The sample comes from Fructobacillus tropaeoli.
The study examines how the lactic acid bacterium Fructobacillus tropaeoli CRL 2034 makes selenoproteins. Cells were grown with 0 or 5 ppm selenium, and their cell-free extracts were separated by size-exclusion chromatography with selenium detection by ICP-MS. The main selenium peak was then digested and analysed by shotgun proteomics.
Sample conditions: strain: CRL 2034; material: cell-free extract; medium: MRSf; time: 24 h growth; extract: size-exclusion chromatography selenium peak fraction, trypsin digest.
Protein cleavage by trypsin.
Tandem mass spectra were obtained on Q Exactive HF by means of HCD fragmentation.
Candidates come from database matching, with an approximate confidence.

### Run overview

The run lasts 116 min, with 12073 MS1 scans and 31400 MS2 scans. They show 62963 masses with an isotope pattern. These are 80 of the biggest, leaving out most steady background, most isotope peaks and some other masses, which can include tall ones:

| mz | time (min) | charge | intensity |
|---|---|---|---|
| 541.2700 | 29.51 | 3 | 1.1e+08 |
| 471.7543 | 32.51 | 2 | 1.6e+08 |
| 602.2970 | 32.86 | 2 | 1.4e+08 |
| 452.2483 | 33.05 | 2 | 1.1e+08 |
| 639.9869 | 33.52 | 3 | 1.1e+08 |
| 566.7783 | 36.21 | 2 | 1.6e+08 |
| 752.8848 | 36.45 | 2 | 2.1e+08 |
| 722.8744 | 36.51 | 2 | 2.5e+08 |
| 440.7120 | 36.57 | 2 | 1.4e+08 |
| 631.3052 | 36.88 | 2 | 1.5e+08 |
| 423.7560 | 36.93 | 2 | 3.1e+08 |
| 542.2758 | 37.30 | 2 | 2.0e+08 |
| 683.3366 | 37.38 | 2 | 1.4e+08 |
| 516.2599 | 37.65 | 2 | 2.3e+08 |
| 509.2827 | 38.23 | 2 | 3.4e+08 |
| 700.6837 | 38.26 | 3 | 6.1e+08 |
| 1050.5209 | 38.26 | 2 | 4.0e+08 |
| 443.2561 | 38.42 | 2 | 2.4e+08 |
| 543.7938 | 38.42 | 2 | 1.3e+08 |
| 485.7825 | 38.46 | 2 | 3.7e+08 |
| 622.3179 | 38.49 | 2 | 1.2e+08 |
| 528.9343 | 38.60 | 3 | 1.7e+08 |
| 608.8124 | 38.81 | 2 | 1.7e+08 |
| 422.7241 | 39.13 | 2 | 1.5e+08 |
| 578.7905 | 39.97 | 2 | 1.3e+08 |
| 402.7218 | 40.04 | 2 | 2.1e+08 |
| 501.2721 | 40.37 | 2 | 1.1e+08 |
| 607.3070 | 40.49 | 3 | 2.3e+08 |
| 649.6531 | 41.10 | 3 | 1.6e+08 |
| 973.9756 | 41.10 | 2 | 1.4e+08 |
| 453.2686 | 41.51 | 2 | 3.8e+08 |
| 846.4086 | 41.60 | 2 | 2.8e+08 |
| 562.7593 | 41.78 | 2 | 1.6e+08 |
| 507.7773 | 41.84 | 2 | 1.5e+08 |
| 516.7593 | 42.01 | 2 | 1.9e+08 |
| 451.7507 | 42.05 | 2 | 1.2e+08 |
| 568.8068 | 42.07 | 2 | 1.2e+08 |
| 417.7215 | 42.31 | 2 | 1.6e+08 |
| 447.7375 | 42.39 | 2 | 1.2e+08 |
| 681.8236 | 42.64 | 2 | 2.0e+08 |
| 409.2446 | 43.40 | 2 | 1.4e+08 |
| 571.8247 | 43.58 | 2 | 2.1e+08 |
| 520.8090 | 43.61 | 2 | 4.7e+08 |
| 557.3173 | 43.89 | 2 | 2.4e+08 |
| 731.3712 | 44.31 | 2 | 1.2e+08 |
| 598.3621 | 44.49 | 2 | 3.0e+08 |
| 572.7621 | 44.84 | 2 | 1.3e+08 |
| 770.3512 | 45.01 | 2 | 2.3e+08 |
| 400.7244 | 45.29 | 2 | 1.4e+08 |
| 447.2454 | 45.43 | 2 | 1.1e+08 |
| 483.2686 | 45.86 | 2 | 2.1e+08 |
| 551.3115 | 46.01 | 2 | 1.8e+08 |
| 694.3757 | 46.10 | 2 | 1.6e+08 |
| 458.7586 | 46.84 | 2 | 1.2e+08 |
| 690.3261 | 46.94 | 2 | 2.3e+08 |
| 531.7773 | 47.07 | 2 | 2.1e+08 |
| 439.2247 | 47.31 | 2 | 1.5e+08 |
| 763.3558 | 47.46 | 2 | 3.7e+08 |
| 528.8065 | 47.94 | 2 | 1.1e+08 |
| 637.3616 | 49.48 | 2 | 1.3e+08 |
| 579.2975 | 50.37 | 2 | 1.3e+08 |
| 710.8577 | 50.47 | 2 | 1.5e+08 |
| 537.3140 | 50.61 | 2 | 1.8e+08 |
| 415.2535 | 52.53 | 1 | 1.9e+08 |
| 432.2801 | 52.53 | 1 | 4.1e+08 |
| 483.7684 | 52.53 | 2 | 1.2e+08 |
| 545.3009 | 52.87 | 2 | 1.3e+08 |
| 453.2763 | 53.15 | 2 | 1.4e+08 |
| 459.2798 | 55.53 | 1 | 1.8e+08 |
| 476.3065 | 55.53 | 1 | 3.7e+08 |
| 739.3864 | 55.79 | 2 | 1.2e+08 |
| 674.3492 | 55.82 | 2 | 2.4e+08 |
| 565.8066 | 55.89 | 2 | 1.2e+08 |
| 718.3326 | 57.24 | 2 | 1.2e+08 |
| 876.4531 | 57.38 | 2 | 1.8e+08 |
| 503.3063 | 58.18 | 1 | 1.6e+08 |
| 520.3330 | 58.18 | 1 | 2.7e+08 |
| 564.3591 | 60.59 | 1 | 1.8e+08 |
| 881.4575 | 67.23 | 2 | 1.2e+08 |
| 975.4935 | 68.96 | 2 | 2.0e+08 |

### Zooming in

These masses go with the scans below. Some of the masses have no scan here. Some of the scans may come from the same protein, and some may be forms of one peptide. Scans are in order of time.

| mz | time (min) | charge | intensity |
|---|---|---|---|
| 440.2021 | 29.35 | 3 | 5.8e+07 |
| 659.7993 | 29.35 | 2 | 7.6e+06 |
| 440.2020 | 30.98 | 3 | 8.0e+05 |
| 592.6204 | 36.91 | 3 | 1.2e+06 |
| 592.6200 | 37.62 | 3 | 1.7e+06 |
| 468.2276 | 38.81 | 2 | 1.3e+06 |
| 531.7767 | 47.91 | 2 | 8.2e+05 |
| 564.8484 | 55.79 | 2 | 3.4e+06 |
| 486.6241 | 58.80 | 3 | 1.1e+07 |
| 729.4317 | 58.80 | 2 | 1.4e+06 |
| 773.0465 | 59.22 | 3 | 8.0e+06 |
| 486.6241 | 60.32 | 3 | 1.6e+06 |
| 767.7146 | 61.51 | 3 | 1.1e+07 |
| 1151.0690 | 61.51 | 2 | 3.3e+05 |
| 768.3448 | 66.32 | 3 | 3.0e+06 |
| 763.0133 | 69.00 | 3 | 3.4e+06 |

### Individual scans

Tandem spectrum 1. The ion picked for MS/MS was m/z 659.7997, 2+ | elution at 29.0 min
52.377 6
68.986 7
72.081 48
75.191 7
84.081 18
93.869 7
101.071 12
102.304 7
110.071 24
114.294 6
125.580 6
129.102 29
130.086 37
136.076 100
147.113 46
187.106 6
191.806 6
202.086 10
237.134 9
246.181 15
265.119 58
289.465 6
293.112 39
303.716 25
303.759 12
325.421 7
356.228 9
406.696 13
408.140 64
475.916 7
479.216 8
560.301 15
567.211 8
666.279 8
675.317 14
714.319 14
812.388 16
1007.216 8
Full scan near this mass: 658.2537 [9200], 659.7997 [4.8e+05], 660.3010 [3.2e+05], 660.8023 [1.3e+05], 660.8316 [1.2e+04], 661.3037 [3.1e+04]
Candidate: YEDVHDGEQVK (99%)
Ions assigned: {"72.081": "imm(V)", "84.081": "imm(K-NH3)", "101.071": "imm(Q)", "110.071": "imm(H)", "129.102": "y1-H2O", "130.086": "y1-NH3", "136.076": "imm(Y)", "147.113": "y1", "237.134": "VH internal", "246.181": "y2", "265.119": "a2", "293.112": "b2", "356.228": "y3-H2O", "406.696": "y7^2+", "408.140": "b3", "560.301": "y5", "812.388": "y7"}

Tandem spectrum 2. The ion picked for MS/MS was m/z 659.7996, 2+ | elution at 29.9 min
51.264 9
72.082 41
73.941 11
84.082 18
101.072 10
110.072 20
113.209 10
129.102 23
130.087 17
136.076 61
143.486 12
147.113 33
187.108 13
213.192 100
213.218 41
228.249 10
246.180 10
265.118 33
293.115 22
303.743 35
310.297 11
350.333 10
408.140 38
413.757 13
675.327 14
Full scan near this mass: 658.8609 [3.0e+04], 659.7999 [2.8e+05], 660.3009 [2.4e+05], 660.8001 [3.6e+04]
The same precursor as scan 1. Shared peaks include that scan's b2, b3, y1 and y2.
Candidate: YEDVHDGEQVK (99%)
Ions assigned: {"72.082": "imm(V)", "84.082": "imm(K-NH3)", "101.072": "imm(Q)", "110.072": "imm(H)", "129.102": "y1-H2O", "130.087": "y1-NH3", "136.076": "imm(Y)", "147.113": "y1", "246.180": "y2", "265.118": "a2", "293.115": "b2", "408.140": "b3", "675.327": "y6"}

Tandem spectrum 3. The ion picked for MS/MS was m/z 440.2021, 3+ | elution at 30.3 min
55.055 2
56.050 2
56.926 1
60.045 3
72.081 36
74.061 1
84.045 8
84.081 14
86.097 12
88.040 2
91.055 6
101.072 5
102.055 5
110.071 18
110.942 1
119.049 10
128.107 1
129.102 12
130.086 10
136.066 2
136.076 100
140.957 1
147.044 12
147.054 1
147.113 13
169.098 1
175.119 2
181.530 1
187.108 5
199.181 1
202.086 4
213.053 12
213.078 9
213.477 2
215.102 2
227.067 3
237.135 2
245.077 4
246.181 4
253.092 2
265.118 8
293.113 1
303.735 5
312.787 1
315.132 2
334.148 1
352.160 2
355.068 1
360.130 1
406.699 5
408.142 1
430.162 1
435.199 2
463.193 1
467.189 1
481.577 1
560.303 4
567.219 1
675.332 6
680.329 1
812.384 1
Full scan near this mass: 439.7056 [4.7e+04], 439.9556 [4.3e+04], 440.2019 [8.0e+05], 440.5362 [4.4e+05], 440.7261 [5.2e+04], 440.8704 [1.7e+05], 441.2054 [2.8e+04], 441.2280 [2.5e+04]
The same neutral mass as scan 2, at another charge and at about the same time. Recurring here: scan 2's b2, b3, y1, y2 and y6.
Candidate: YEDVHDGEQVK (99%)
Ions assigned: {"72.081": "imm(V)", "74.061": "y1^2+", "84.045": "imm(E-H2O)", "84.081": "imm(K-NH3)", "88.040": "imm(D)", "101.072": "imm(Q)", "102.055": "imm(E)", "110.071": "imm(H)", "129.102": "y1-H2O", "130.086": "y1-NH3", "136.076": "imm(Y)", "147.113": "y1", "187.108": "DV-CO internal", "215.102": "DV internal", "227.067": "ED-H2O internal", "237.135": "VH internal", "245.077": "ED internal", "246.181": "y2", "253.092": "HD internal", "265.118": "a2", "293.113": "b2", "315.132": "GEQ internal", "352.160": "DVH internal", "406.699": "y7^2+", "408.142": "b3", "467.189": "DVHD internal", "560.303": "y5", "675.332": "y6", "812.384": "y7"}

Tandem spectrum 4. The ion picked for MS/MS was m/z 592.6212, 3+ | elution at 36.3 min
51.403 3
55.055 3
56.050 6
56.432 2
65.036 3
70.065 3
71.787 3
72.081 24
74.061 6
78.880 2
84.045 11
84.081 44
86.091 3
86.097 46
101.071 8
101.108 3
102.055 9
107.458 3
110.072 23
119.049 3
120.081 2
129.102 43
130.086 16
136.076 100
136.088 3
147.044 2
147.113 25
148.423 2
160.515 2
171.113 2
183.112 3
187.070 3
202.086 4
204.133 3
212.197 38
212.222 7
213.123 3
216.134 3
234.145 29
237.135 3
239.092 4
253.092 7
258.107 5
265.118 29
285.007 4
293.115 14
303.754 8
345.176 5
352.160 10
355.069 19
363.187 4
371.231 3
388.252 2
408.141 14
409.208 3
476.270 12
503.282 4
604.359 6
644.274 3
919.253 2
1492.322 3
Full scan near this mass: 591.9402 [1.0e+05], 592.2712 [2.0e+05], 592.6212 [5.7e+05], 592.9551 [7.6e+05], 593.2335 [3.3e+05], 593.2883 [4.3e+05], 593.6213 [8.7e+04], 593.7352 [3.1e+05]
Relative to scan 1, this peptide measures about 457.26 Da heavier. Recurring here: scan 1's b2, b3 and y1.
Candidate: YEDVHDGEQVKLESK (99%)
Ions assigned: {"72.081": "imm(V)", "74.061": "y1^2+", "84.045": "imm(E-H2O)", "84.081": "imm(K-NH3)", "86.097": "imm(L/I)", "101.071": "imm(Q)", "101.108": "imm(K)", "102.055": "imm(E)", "110.072": "imm(H)", "129.102": "y1-H2O", "130.086": "y1-NH3", "136.076": "imm(Y)", "147.113": "y1", "187.070": "GE internal", "216.134": "y2-H2O", "234.145": "y2", "237.135": "VH internal", "253.092": "HD internal", "258.107": "EQ internal", "265.118": "a2", "293.115": "b2", "345.176": "y3-H2O", "352.160": "DVH internal", "363.187": "y3", "371.231": "KLE internal", "408.141": "b3", "476.270": "y4", "604.359": "y5", "644.274": "b5"}

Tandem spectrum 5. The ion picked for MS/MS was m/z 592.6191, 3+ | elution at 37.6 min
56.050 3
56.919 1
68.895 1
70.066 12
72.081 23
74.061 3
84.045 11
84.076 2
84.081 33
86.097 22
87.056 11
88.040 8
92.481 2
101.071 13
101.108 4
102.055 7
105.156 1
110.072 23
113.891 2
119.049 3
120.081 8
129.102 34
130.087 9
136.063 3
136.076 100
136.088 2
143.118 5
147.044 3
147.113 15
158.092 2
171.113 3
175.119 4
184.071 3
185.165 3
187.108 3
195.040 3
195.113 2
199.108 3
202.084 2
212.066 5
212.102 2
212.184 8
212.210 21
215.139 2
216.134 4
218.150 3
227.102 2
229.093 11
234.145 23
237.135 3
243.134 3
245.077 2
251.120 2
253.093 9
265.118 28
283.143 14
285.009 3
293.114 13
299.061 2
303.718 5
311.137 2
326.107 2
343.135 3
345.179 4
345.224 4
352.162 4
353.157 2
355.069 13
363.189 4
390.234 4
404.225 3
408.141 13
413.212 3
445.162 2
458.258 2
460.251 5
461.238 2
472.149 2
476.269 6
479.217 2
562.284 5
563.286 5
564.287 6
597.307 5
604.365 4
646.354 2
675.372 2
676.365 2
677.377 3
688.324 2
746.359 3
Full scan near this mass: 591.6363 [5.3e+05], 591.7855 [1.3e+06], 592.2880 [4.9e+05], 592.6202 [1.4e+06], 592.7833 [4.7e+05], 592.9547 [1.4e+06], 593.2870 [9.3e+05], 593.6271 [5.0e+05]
Same precursor as scan 4. Recurring here: that scan's b2, b3, y1, y1^2+, y2, y3, y4 and y5.
Candidate: YEDVHDGEQVKLESK (99%)
Ions assigned: {"72.081": "imm(V)", "74.061": "y1^2+", "84.045": "imm(E-H2O)", "84.081": "imm(K-NH3)", "86.097": "imm(L/I)", "88.040": "imm(D)", "101.071": "imm(Q)", "101.108": "imm(K)", "102.055": "imm(E)", "110.072": "imm(H)", "129.102": "y1-H2O", "130.087": "y1-NH3", "136.076": "imm(Y)", "147.113": "y1", "215.139": "LE-CO internal", "216.134": "y2-H2O", "234.145": "y2", "237.135": "VH internal", "243.134": "LE internal", "245.077": "ED internal", "253.093": "HD internal", "265.118": "a2", "293.114": "b2", "345.179": "y3-H2O", "352.162": "DVH internal", "363.189": "y3", "408.141": "b3", "458.258": "y4-H2O", "476.269": "y4", "604.365": "y5"}

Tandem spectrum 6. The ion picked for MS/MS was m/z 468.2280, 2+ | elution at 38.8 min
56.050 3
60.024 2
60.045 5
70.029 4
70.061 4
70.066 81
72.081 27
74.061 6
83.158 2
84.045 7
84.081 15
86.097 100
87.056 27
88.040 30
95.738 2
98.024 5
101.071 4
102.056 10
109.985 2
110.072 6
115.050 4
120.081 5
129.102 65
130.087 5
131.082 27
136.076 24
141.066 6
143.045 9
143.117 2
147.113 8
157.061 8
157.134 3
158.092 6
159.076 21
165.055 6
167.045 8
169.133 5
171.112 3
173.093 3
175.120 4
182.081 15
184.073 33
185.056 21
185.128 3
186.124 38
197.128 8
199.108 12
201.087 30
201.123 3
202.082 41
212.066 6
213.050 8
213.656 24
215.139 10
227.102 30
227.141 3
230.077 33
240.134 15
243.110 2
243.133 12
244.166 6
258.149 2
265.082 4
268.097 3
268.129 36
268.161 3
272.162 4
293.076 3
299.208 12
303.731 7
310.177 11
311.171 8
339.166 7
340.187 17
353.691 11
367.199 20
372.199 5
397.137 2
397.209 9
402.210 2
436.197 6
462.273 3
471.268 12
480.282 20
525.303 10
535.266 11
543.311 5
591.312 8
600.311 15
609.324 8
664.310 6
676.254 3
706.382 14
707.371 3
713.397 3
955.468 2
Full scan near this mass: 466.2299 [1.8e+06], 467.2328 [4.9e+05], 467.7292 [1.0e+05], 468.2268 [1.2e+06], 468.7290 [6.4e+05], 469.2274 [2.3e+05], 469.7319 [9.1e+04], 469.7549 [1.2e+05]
Candidate: NDPELGKY (99%)
Ions assigned: {"70.066": "imm(P)", "84.045": "imm(E-H2O)", "84.081": "imm(K-NH3)", "86.097": "imm(L/I)", "87.056": "a1", "88.040": "imm(D)", "102.056": "imm(E)", "136.076": "imm(Y)", "182.081": "y1", "202.082": "a2", "212.066": "b2-H2O", "213.050": "b2-NH3", "230.077": "b2", "299.208": "LGK internal", "310.177": "y2", "340.187": "PEL internal", "353.691": "y6^2+", "367.199": "y3", "397.209": "PELG internal", "462.273": "y4-H2O", "480.282": "y4", "525.303": "PELGK internal", "591.312": "y5-H2O", "609.324": "y5", "706.382": "y6"}

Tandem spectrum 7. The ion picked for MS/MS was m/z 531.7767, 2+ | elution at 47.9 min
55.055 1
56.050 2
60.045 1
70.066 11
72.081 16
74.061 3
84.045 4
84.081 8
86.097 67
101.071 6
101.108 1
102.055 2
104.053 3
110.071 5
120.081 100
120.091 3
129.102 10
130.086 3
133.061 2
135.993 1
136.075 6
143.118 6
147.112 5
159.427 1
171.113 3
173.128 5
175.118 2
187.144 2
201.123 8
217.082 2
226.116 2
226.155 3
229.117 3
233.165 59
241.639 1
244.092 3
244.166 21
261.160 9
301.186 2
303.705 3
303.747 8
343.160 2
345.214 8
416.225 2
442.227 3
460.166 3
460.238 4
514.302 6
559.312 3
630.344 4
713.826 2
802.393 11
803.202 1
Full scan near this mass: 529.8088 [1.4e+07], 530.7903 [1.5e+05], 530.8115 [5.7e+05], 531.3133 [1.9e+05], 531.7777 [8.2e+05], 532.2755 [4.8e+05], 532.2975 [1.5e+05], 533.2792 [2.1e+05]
Candidate: FLGDAVDTPK (99%)
Ions assigned: {"70.066": "imm(P)", "72.081": "imm(V)", "74.061": "imm(T)", "84.081": "imm(K-NH3)", "86.097": "imm(L/I)", "101.108": "imm(K)", "120.081": "imm(F)", "129.102": "y1-H2O", "130.086": "y1-NH3", "143.118": "LG-CO internal", "147.112": "y1", "171.113": "LG internal", "217.082": "DT internal", "226.155": "y2-H2O", "233.165": "a2", "244.092": "GDA internal", "244.166": "y2", "261.160": "b2", "343.160": "GDAV internal", "345.214": "y3", "442.227": "y4-H2O", "460.238": "y4", "559.312": "y5", "630.344": "y6", "802.393": "y8"}

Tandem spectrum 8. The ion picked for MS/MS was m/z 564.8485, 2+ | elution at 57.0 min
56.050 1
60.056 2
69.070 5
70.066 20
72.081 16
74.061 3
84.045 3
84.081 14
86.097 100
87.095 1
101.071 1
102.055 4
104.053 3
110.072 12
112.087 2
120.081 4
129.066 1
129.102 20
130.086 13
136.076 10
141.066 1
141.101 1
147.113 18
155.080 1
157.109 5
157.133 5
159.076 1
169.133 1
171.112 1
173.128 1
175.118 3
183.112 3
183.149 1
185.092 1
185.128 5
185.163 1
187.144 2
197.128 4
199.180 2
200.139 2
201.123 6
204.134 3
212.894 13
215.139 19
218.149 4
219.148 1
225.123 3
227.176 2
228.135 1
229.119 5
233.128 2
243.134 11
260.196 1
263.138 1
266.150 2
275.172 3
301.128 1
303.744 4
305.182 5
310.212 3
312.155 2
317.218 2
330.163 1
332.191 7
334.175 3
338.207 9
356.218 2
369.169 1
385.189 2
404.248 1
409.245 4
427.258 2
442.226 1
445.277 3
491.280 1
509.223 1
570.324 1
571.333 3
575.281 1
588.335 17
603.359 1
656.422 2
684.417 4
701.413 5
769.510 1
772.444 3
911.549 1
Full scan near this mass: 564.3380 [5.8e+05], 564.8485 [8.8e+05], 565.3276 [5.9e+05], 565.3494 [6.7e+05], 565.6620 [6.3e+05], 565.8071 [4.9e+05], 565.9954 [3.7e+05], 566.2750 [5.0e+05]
Candidate: RPFVAIIGGAK (99%)
Ions assigned: {"70.066": "imm(P)", "72.081": "imm(V)", "84.081": "imm(K-NH3)", "86.097": "imm(L/I)", "101.071": "GA-CO internal", "112.087": "imm(R-NH3)", "120.081": "imm(F)", "129.066": "GA internal", "129.102": "y1-H2O", "130.086": "y1-NH3", "147.113": "y1", "157.133": "AI-CO internal", "171.112": "VA internal", "185.128": "AI internal", "199.180": "II-CO internal", "200.139": "y2-H2O", "201.123": "y2-NH3", "218.149": "y2", "227.176": "II internal", "228.135": "IGG internal", "275.172": "y3", "332.191": "y4", "356.218": "y8-NH3^2+", "445.277": "y5", "571.333": "b5", "656.422": "a6", "684.417": "b6", "911.549": "b9"}

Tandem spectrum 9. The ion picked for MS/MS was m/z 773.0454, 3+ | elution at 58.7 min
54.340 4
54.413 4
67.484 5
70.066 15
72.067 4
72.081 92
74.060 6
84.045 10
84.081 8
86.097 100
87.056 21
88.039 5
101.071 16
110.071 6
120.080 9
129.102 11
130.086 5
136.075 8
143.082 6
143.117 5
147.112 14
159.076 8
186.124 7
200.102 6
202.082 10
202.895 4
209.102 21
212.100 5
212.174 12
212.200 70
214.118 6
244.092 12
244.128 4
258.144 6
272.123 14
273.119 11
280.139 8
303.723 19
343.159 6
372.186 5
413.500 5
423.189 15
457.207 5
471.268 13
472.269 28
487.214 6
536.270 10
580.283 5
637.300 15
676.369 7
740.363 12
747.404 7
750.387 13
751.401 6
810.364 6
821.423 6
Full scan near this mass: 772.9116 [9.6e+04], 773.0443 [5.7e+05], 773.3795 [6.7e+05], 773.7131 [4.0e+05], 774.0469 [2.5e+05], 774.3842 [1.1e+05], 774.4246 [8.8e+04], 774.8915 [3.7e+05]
Candidate: AHASNVGIASNVDQAAAGFLM[Oxidation]EK (90%)
Ions assigned: {"72.081": "imm(V)", "74.060": "y1^2+", "84.045": "imm(E-H2O)", "84.081": "imm(K-NH3)", "86.097": "imm(L/I)", "87.056": "imm(N)", "88.039": "imm(D)", "101.071": "imm(Q)", "110.071": "imm(H)", "120.080": "imm(F)", "129.102": "y1-H2O", "130.086": "y1-NH3", "143.082": "AA internal", "147.112": "y1", "159.076": "AS internal", "186.124": "NV-CO internal", "200.102": "QA internal", "202.082": "SN internal", "209.102": "b2", "212.100": "y3^2+", "214.118": "NV internal", "244.092": "DQ internal", "258.144": "y2-H2O", "273.119": "ASN internal", "280.139": "b3", "343.159": "VDQ internal", "372.186": "ASNV internal", "423.189": "y3", "536.270": "y4", "580.283": "b6", "637.300": "b7", "740.363": "y6", "747.404": "y7-CH4SO", "750.387": "b8", "821.423": "b9"}

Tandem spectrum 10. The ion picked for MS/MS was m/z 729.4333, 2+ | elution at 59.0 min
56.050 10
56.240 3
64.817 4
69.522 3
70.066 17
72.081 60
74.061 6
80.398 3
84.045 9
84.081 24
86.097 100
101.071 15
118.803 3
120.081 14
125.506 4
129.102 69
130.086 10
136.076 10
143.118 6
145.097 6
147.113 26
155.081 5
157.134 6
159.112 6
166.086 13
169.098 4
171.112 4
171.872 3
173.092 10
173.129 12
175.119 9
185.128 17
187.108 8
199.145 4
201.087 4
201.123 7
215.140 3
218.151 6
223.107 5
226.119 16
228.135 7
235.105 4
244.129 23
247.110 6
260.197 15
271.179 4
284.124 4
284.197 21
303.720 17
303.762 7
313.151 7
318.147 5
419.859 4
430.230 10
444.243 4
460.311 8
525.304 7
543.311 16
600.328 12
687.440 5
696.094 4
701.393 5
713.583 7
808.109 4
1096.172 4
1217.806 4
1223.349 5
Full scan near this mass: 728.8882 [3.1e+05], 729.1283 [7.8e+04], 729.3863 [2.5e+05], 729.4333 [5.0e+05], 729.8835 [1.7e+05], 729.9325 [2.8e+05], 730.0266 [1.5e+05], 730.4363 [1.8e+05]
Candidate: VSDKIEVVQSLLK (99%)
Ions assigned: {"72.081": "imm(V)", "84.045": "imm(E-H2O)", "84.081": "imm(K-NH3)", "86.097": "imm(L/I)", "101.071": "imm(Q)", "129.102": "y1-H2O", "130.086": "y1-NH3", "147.113": "y1", "159.112": "a2", "169.098": "b2-H2O", "187.108": "b2", "260.197": "y2", "284.124": "b3-H2O", "430.230": "b4", "444.243": "SDKI internal", "460.311": "y4", "525.304": "b5-H2O", "543.311": "b5", "687.440": "y6"}

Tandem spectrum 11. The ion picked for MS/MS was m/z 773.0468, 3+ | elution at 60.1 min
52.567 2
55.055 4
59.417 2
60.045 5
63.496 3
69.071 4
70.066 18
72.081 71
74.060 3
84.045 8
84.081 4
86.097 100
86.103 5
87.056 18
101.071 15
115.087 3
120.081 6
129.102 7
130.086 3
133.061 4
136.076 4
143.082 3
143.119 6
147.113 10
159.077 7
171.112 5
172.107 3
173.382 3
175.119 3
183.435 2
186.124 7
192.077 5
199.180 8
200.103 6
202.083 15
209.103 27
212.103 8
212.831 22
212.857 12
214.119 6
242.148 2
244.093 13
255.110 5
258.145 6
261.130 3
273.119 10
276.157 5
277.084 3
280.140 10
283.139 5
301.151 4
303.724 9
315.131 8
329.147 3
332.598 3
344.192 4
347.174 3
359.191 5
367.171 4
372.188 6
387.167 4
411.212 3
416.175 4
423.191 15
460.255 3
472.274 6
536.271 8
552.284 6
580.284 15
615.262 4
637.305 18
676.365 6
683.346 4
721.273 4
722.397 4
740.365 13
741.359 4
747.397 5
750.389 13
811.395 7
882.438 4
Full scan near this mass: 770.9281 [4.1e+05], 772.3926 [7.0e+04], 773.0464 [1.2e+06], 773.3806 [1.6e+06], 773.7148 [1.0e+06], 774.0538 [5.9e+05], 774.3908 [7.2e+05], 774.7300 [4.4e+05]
Same precursor as scan 9. Recurring here: scan 9's b7, b8, y1, y1^2+, y3, y3^2+, y4 and y6.
Candidate: AHASNVGIASNVDQAAAGFLM[Oxidation]EK (99%)
Ions assigned: {"60.045": "imm(S)", "72.081": "imm(V)", "74.060": "y1^2+", "84.045": "imm(E-H2O)", "84.081": "imm(K-NH3)", "86.097": "imm(L/I)", "87.056": "imm(N)", "101.071": "imm(Q)", "115.087": "AA-CO internal", "120.081": "imm(F)", "129.102": "y1-H2O", "130.086": "y1-NH3", "143.082": "AA internal", "143.119": "GI-CO internal", "147.113": "y1", "159.077": "AS internal", "171.112": "GI internal", "172.107": "QA-CO internal", "186.124": "NV-CO internal", "200.103": "QA internal", "202.083": "SN internal", "209.103": "b2", "212.103": "y3^2+", "214.119": "NV internal", "242.148": "GIA internal", "244.093": "DQ internal", "255.110": "ASN-H2O internal", "258.145": "y2-H2O", "273.119": "ASN internal", "276.157": "y2", "277.084": "M[Oxidation]E internal", "280.140": "b3", "283.139": "SNV-H2O internal", "301.151": "SNV internal", "315.131": "DQA internal", "329.147": "NVD internal", "347.174": "AAGF internal", "359.191": "y3-CH4SO", "367.171": "b4", "372.188": "ASNV internal", "411.212": "b9^2+", "416.175": "SNVD internal", "423.191": "y3", "472.274": "y4-CH4SO", "536.271": "y4", "552.284": "b12-H2O^2+", "580.284": "b6", "637.305": "b7", "676.365": "y6-CH4SO", "683.346": "y5", "722.397": "a8", "740.365": "y6", "750.389": "b8", "811.395": "y7", "882.438": "y8"}

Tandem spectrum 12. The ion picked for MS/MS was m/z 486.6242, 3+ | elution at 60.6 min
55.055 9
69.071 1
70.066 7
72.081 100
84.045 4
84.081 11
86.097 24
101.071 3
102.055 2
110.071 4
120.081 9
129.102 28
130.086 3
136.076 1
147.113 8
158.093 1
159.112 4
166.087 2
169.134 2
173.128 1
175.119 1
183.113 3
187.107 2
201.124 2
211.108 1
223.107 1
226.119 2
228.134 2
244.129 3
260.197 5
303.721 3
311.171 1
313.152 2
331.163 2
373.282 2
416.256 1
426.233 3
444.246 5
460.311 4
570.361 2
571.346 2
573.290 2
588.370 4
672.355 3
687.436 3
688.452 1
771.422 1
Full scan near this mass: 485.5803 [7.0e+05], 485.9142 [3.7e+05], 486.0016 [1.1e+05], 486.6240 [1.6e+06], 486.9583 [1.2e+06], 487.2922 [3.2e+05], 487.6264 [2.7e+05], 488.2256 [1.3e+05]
Same neutral mass as scan 10, at another charge, but 2 min later. Recurring here: scan 10's b2, y1, y2, y4 and y6.
Candidate: VSDKIEVVQSLLK (99%)
Ions assigned: {"72.081": "imm(V)", "84.045": "imm(E-H2O)", "84.081": "imm(K-NH3)", "86.097": "imm(L/I)", "101.071": "imm(Q)", "102.055": "imm(E)", "129.102": "y1-H2O", "130.086": "y1-NH3", "147.113": "y1", "159.112": "a2", "173.128": "SL-CO internal", "183.113": "SL-H2O internal", "187.107": "b2", "201.124": "SL internal", "228.134": "VQ internal", "244.129": "DK internal", "260.197": "y2", "313.152": "SDK-H2O internal", "331.163": "SDK internal", "373.282": "y3", "444.246": "SDKI internal", "460.311": "y4", "570.361": "y5-H2O", "571.346": "y5-NH3", "588.370": "y5", "672.355": "b6", "687.436": "y6", "771.422": "b7"}

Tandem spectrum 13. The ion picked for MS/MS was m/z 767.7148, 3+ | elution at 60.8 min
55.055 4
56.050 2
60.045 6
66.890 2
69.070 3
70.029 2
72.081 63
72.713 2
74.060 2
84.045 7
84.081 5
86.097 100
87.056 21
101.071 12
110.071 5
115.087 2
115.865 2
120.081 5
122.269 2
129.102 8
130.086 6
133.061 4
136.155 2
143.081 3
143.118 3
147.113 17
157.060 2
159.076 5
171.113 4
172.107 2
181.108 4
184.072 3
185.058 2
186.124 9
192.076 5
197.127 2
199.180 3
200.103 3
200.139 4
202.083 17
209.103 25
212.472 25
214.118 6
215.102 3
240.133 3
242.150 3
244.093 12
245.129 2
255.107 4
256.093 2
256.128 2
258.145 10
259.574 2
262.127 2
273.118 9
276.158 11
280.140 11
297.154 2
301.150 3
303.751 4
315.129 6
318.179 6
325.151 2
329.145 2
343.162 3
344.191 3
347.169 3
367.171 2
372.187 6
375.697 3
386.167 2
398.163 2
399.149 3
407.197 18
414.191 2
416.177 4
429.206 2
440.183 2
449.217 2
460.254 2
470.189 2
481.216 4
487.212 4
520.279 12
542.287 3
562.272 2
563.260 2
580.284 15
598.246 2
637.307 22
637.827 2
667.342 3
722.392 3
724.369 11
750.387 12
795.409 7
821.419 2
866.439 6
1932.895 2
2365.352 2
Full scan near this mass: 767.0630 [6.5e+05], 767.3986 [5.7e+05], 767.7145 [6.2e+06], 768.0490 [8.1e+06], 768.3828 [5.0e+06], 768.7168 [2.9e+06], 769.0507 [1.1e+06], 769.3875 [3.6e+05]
Compared with scan 9, this peptide measures about 15.99 Da lighter. Recurring here: scan 9's b2, b3, b6, b7, b8, b9, y1 and y1^2+. Shifted by that mass: that scan's y3 to 407.197, y4 to 520.279, y6 to 724.369.
Candidate: AHASNVGIASNVDQAAAGFLMEK (99%)
Ions assigned: {"60.045": "imm(S)", "72.081": "imm(V)", "74.060": "y1^2+", "84.045": "imm(E-H2O)", "84.081": "imm(K-NH3)", "86.097": "imm(L/I)", "87.056": "imm(N)", "101.071": "imm(Q)", "110.071": "imm(H)", "115.087": "AA-CO internal", "120.081": "imm(F)", "129.102": "y1-H2O", "130.086": "y1-NH3", "143.081": "AA internal", "143.118": "GI-CO internal", "147.113": "y1", "159.076": "AS internal", "171.113": "GI internal", "172.107": "QA-CO internal", "181.108": "a2", "184.072": "SN-H2O internal", "186.124": "NV-CO internal", "200.103": "QA internal", "202.083": "SN internal", "209.103": "b2", "214.118": "NV internal", "215.102": "VD internal", "242.150": "GIA internal", "244.093": "DQ internal", "255.107": "ASN-H2O internal", "258.145": "y2-H2O", "262.127": "b3-H2O", "273.118": "ASN internal", "276.158": "y2", "280.140": "b3", "301.150": "SNV internal", "315.129": "DQA internal", "318.179": "GFL internal", "329.145": "NVD internal", "343.162": "VDQ internal", "347.169": "AAGF internal", "367.171": "b4", "372.187": "ASNV internal", "375.697": "b8^2+", "386.167": "DQAA internal", "407.197": "y3", "416.177": "SNVD internal", "481.216": "b5", "520.279": "y4", "562.272": "b6-H2O", "563.260": "b6-NH3", "580.284": "b6", "637.307": "b7", "667.342": "y5", "722.392": "a8", "724.369": "y6", "750.387": "b8", "795.409": "y7", "821.419": "b9", "866.439": "y8"}

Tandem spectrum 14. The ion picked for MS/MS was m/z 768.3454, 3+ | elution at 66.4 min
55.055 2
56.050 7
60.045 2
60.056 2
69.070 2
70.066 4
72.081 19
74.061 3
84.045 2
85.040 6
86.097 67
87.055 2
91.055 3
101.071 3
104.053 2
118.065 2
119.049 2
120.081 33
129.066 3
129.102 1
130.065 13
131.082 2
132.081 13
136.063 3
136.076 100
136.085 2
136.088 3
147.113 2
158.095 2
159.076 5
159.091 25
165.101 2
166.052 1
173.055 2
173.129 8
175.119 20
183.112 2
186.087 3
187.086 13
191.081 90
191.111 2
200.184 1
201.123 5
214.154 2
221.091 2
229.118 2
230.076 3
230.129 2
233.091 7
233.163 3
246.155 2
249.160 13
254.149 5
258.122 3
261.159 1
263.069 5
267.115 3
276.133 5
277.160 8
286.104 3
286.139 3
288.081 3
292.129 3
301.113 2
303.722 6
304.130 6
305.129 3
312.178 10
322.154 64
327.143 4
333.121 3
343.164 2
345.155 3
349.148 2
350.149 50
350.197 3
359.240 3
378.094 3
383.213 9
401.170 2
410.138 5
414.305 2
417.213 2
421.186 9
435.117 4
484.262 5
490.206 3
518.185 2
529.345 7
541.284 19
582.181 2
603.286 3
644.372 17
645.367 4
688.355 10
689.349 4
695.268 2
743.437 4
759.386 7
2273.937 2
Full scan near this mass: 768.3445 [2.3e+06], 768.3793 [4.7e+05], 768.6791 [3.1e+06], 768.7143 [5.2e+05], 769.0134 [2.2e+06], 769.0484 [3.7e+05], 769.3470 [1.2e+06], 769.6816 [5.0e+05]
Candidate: YWASLGDDM[Oxidation]FINDAFGTAHR (90%)
Ions assigned: {"60.045": "imm(S)", "74.061": "imm(T)", "86.097": "imm(L/I)", "87.055": "imm(N)", "104.053": "imm(M)", "120.081": "imm(F)", "131.082": "AS-CO internal", "136.076": "imm(Y)", "158.095": "y1-NH3", "159.076": "AS internal", "159.091": "imm(W)", "173.055": "GD internal", "173.129": "SL-CO internal", "175.119": "y1", "183.112": "SL-H2O internal", "201.123": "SL internal", "230.076": "ND internal", "230.129": "WA-CO internal", "233.163": "FI-CO internal", "258.122": "WA internal", "261.159": "FI internal", "263.069": "DM[Oxidation] internal", "276.133": "AFG internal", "286.139": "LGD internal", "288.081": "GDD internal", "301.113": "NDA internal", "312.178": "y2", "322.154": "a2", "327.143": "WAS-H2O internal", "343.164": "IND internal", "345.155": "WAS internal", "350.149": "b2", "378.094": "DDM[Oxidation] internal", "383.213": "y3", "410.138": "DM[Oxidation]F internal", "421.186": "b3", "435.117": "GDDM[Oxidation] internal", "484.262": "y4", "490.206": "b4-H2O", "541.284": "y5", "603.286": "b5-H2O", "688.355": "y6", "759.386": "y7"}

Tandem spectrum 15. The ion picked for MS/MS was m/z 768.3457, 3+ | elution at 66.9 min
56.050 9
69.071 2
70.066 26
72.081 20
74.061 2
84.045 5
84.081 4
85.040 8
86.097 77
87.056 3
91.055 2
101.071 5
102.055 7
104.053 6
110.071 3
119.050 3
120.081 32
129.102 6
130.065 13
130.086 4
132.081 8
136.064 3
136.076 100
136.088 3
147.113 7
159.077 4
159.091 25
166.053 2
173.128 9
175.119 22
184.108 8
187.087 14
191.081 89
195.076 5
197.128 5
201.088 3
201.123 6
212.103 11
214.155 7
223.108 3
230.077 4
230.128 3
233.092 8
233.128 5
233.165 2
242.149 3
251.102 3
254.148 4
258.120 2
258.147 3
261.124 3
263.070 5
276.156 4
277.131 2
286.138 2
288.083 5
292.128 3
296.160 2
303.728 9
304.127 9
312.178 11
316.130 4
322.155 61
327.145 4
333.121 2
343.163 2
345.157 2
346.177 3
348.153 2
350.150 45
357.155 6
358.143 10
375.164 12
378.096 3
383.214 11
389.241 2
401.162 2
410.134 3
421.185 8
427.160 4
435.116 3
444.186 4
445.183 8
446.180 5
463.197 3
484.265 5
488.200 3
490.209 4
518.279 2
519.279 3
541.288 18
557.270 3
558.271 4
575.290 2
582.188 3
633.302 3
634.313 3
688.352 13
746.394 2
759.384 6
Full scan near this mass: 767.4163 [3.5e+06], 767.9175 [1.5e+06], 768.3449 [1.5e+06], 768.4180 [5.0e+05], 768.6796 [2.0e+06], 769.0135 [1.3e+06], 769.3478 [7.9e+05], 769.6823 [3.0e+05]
The same precursor as scan 14 and at about the same time. Shared peaks include scan 14's b3, y1, y2, y3, y4, y5, y6 and y7.
Candidate: YWASLGDDM[Oxidation]FINDAFGTAHR (90%)
Ions assigned: {"74.061": "imm(T)", "86.097": "imm(L/I)", "87.056": "imm(N)", "104.053": "imm(M)", "110.071": "imm(H)", "120.081": "imm(F)", "136.076": "imm(Y)", "159.077": "AS internal", "159.091": "imm(W)", "173.128": "SL-CO internal", "175.119": "y1", "201.123": "SL internal", "230.077": "ND internal", "258.147": "SLG internal", "263.070": "DM[Oxidation] internal", "286.138": "LGD internal", "288.083": "GDD internal", "312.178": "y2", "322.155": "a2", "327.145": "WAS-H2O internal", "343.163": "IND internal", "345.157": "WAS internal", "350.150": "b2", "378.096": "DDM[Oxidation] internal", "383.214": "y3", "410.134": "DM[Oxidation]F internal", "421.185": "b3", "435.116": "GDDM[Oxidation] internal", "484.265": "y4", "490.209": "b4-H2O", "541.288": "y5", "688.352": "y6", "759.384": "y7"}

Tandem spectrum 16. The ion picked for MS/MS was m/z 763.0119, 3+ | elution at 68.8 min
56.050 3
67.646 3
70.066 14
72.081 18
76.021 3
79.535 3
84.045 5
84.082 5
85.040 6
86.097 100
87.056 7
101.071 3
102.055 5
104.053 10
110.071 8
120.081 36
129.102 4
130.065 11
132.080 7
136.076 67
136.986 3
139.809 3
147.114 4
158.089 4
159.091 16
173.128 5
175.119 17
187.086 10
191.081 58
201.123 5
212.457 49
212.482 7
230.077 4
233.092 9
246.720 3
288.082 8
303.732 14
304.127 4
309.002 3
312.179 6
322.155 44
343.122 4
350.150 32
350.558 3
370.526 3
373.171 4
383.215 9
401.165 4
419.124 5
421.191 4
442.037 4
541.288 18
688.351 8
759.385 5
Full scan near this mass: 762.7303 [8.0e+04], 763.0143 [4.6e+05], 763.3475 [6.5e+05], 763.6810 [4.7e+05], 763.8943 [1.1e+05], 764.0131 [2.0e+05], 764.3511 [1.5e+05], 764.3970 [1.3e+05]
Relative to scan 14, the neutral mass is about 16.00 Da lighter. The peaks in common include scan 14's b2, b3, y1, y2, y3, y5, y6 and y7.
Candidate: YWASLGDDMFINDAFGTAHR (90%)
Ions assigned: {"86.097": "imm(L/I)", "87.056": "imm(N)", "104.053": "imm(M)", "110.071": "imm(H)", "120.081": "imm(F)", "136.076": "imm(Y)", "159.091": "imm(W)", "173.128": "SL-CO internal", "175.119": "y1", "201.123": "SL internal", "230.077": "ND internal", "288.082": "GDD internal", "312.179": "y2", "322.155": "a2", "350.150": "b2", "373.171": "SLGD internal", "383.215": "y3", "401.165": "LGDD internal", "419.124": "GDDM internal", "421.191": "b3", "541.288": "y5", "688.351": "y6", "759.385": "y7"}

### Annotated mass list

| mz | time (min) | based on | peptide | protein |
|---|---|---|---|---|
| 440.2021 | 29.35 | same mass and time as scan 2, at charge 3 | YEDVHDGEQVK | pgk |
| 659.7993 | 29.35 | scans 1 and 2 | YEDVHDGEQVK | pgk |
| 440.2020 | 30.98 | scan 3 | YEDVHDGEQVK | pgk |
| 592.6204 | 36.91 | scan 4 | YEDVHDGEQVKLESK | pgk |
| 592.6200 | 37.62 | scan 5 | YEDVHDGEQVKLESK | pgk |
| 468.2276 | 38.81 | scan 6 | NDPELGKY | pgk |
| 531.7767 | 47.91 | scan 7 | FLGDAVDTPK | pgk |
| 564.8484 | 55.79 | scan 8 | RPFVAIIGGAK | pgk |
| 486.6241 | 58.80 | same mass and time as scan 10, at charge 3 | VSDKIEVVQSLLK | pgk |
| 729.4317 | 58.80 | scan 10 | VSDKIEVVQSLLK | pgk |
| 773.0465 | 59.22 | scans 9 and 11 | AHASNVGIASNVDQAAAGFLM[Oxidation]EK | pgk |
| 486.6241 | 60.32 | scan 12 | VSDKIEVVQSLLK | pgk |
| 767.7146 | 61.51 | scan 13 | AHASNVGIASNVDQAAAGFLMEK | pgk |
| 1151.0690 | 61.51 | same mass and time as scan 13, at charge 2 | AHASNVGIASNVDQAAAGFLMEK | pgk |
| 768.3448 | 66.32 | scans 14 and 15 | YWASLGDDM[Oxidation]FINDAFGTAHR | pgk |
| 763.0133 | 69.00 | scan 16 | YWASLGDDMFINDAFGTAHR | pgk |

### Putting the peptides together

- Scans 1, 2, 3, 4, 5, 6, 7, 8, 9, 10, 11, 12, 13, 14, 15 and 16: 8 peptides of Phosphoglycerate kinase (pgk, A0A3F3H4C0). These scans cover residues 120-184 and 188-221 of its 405 residues.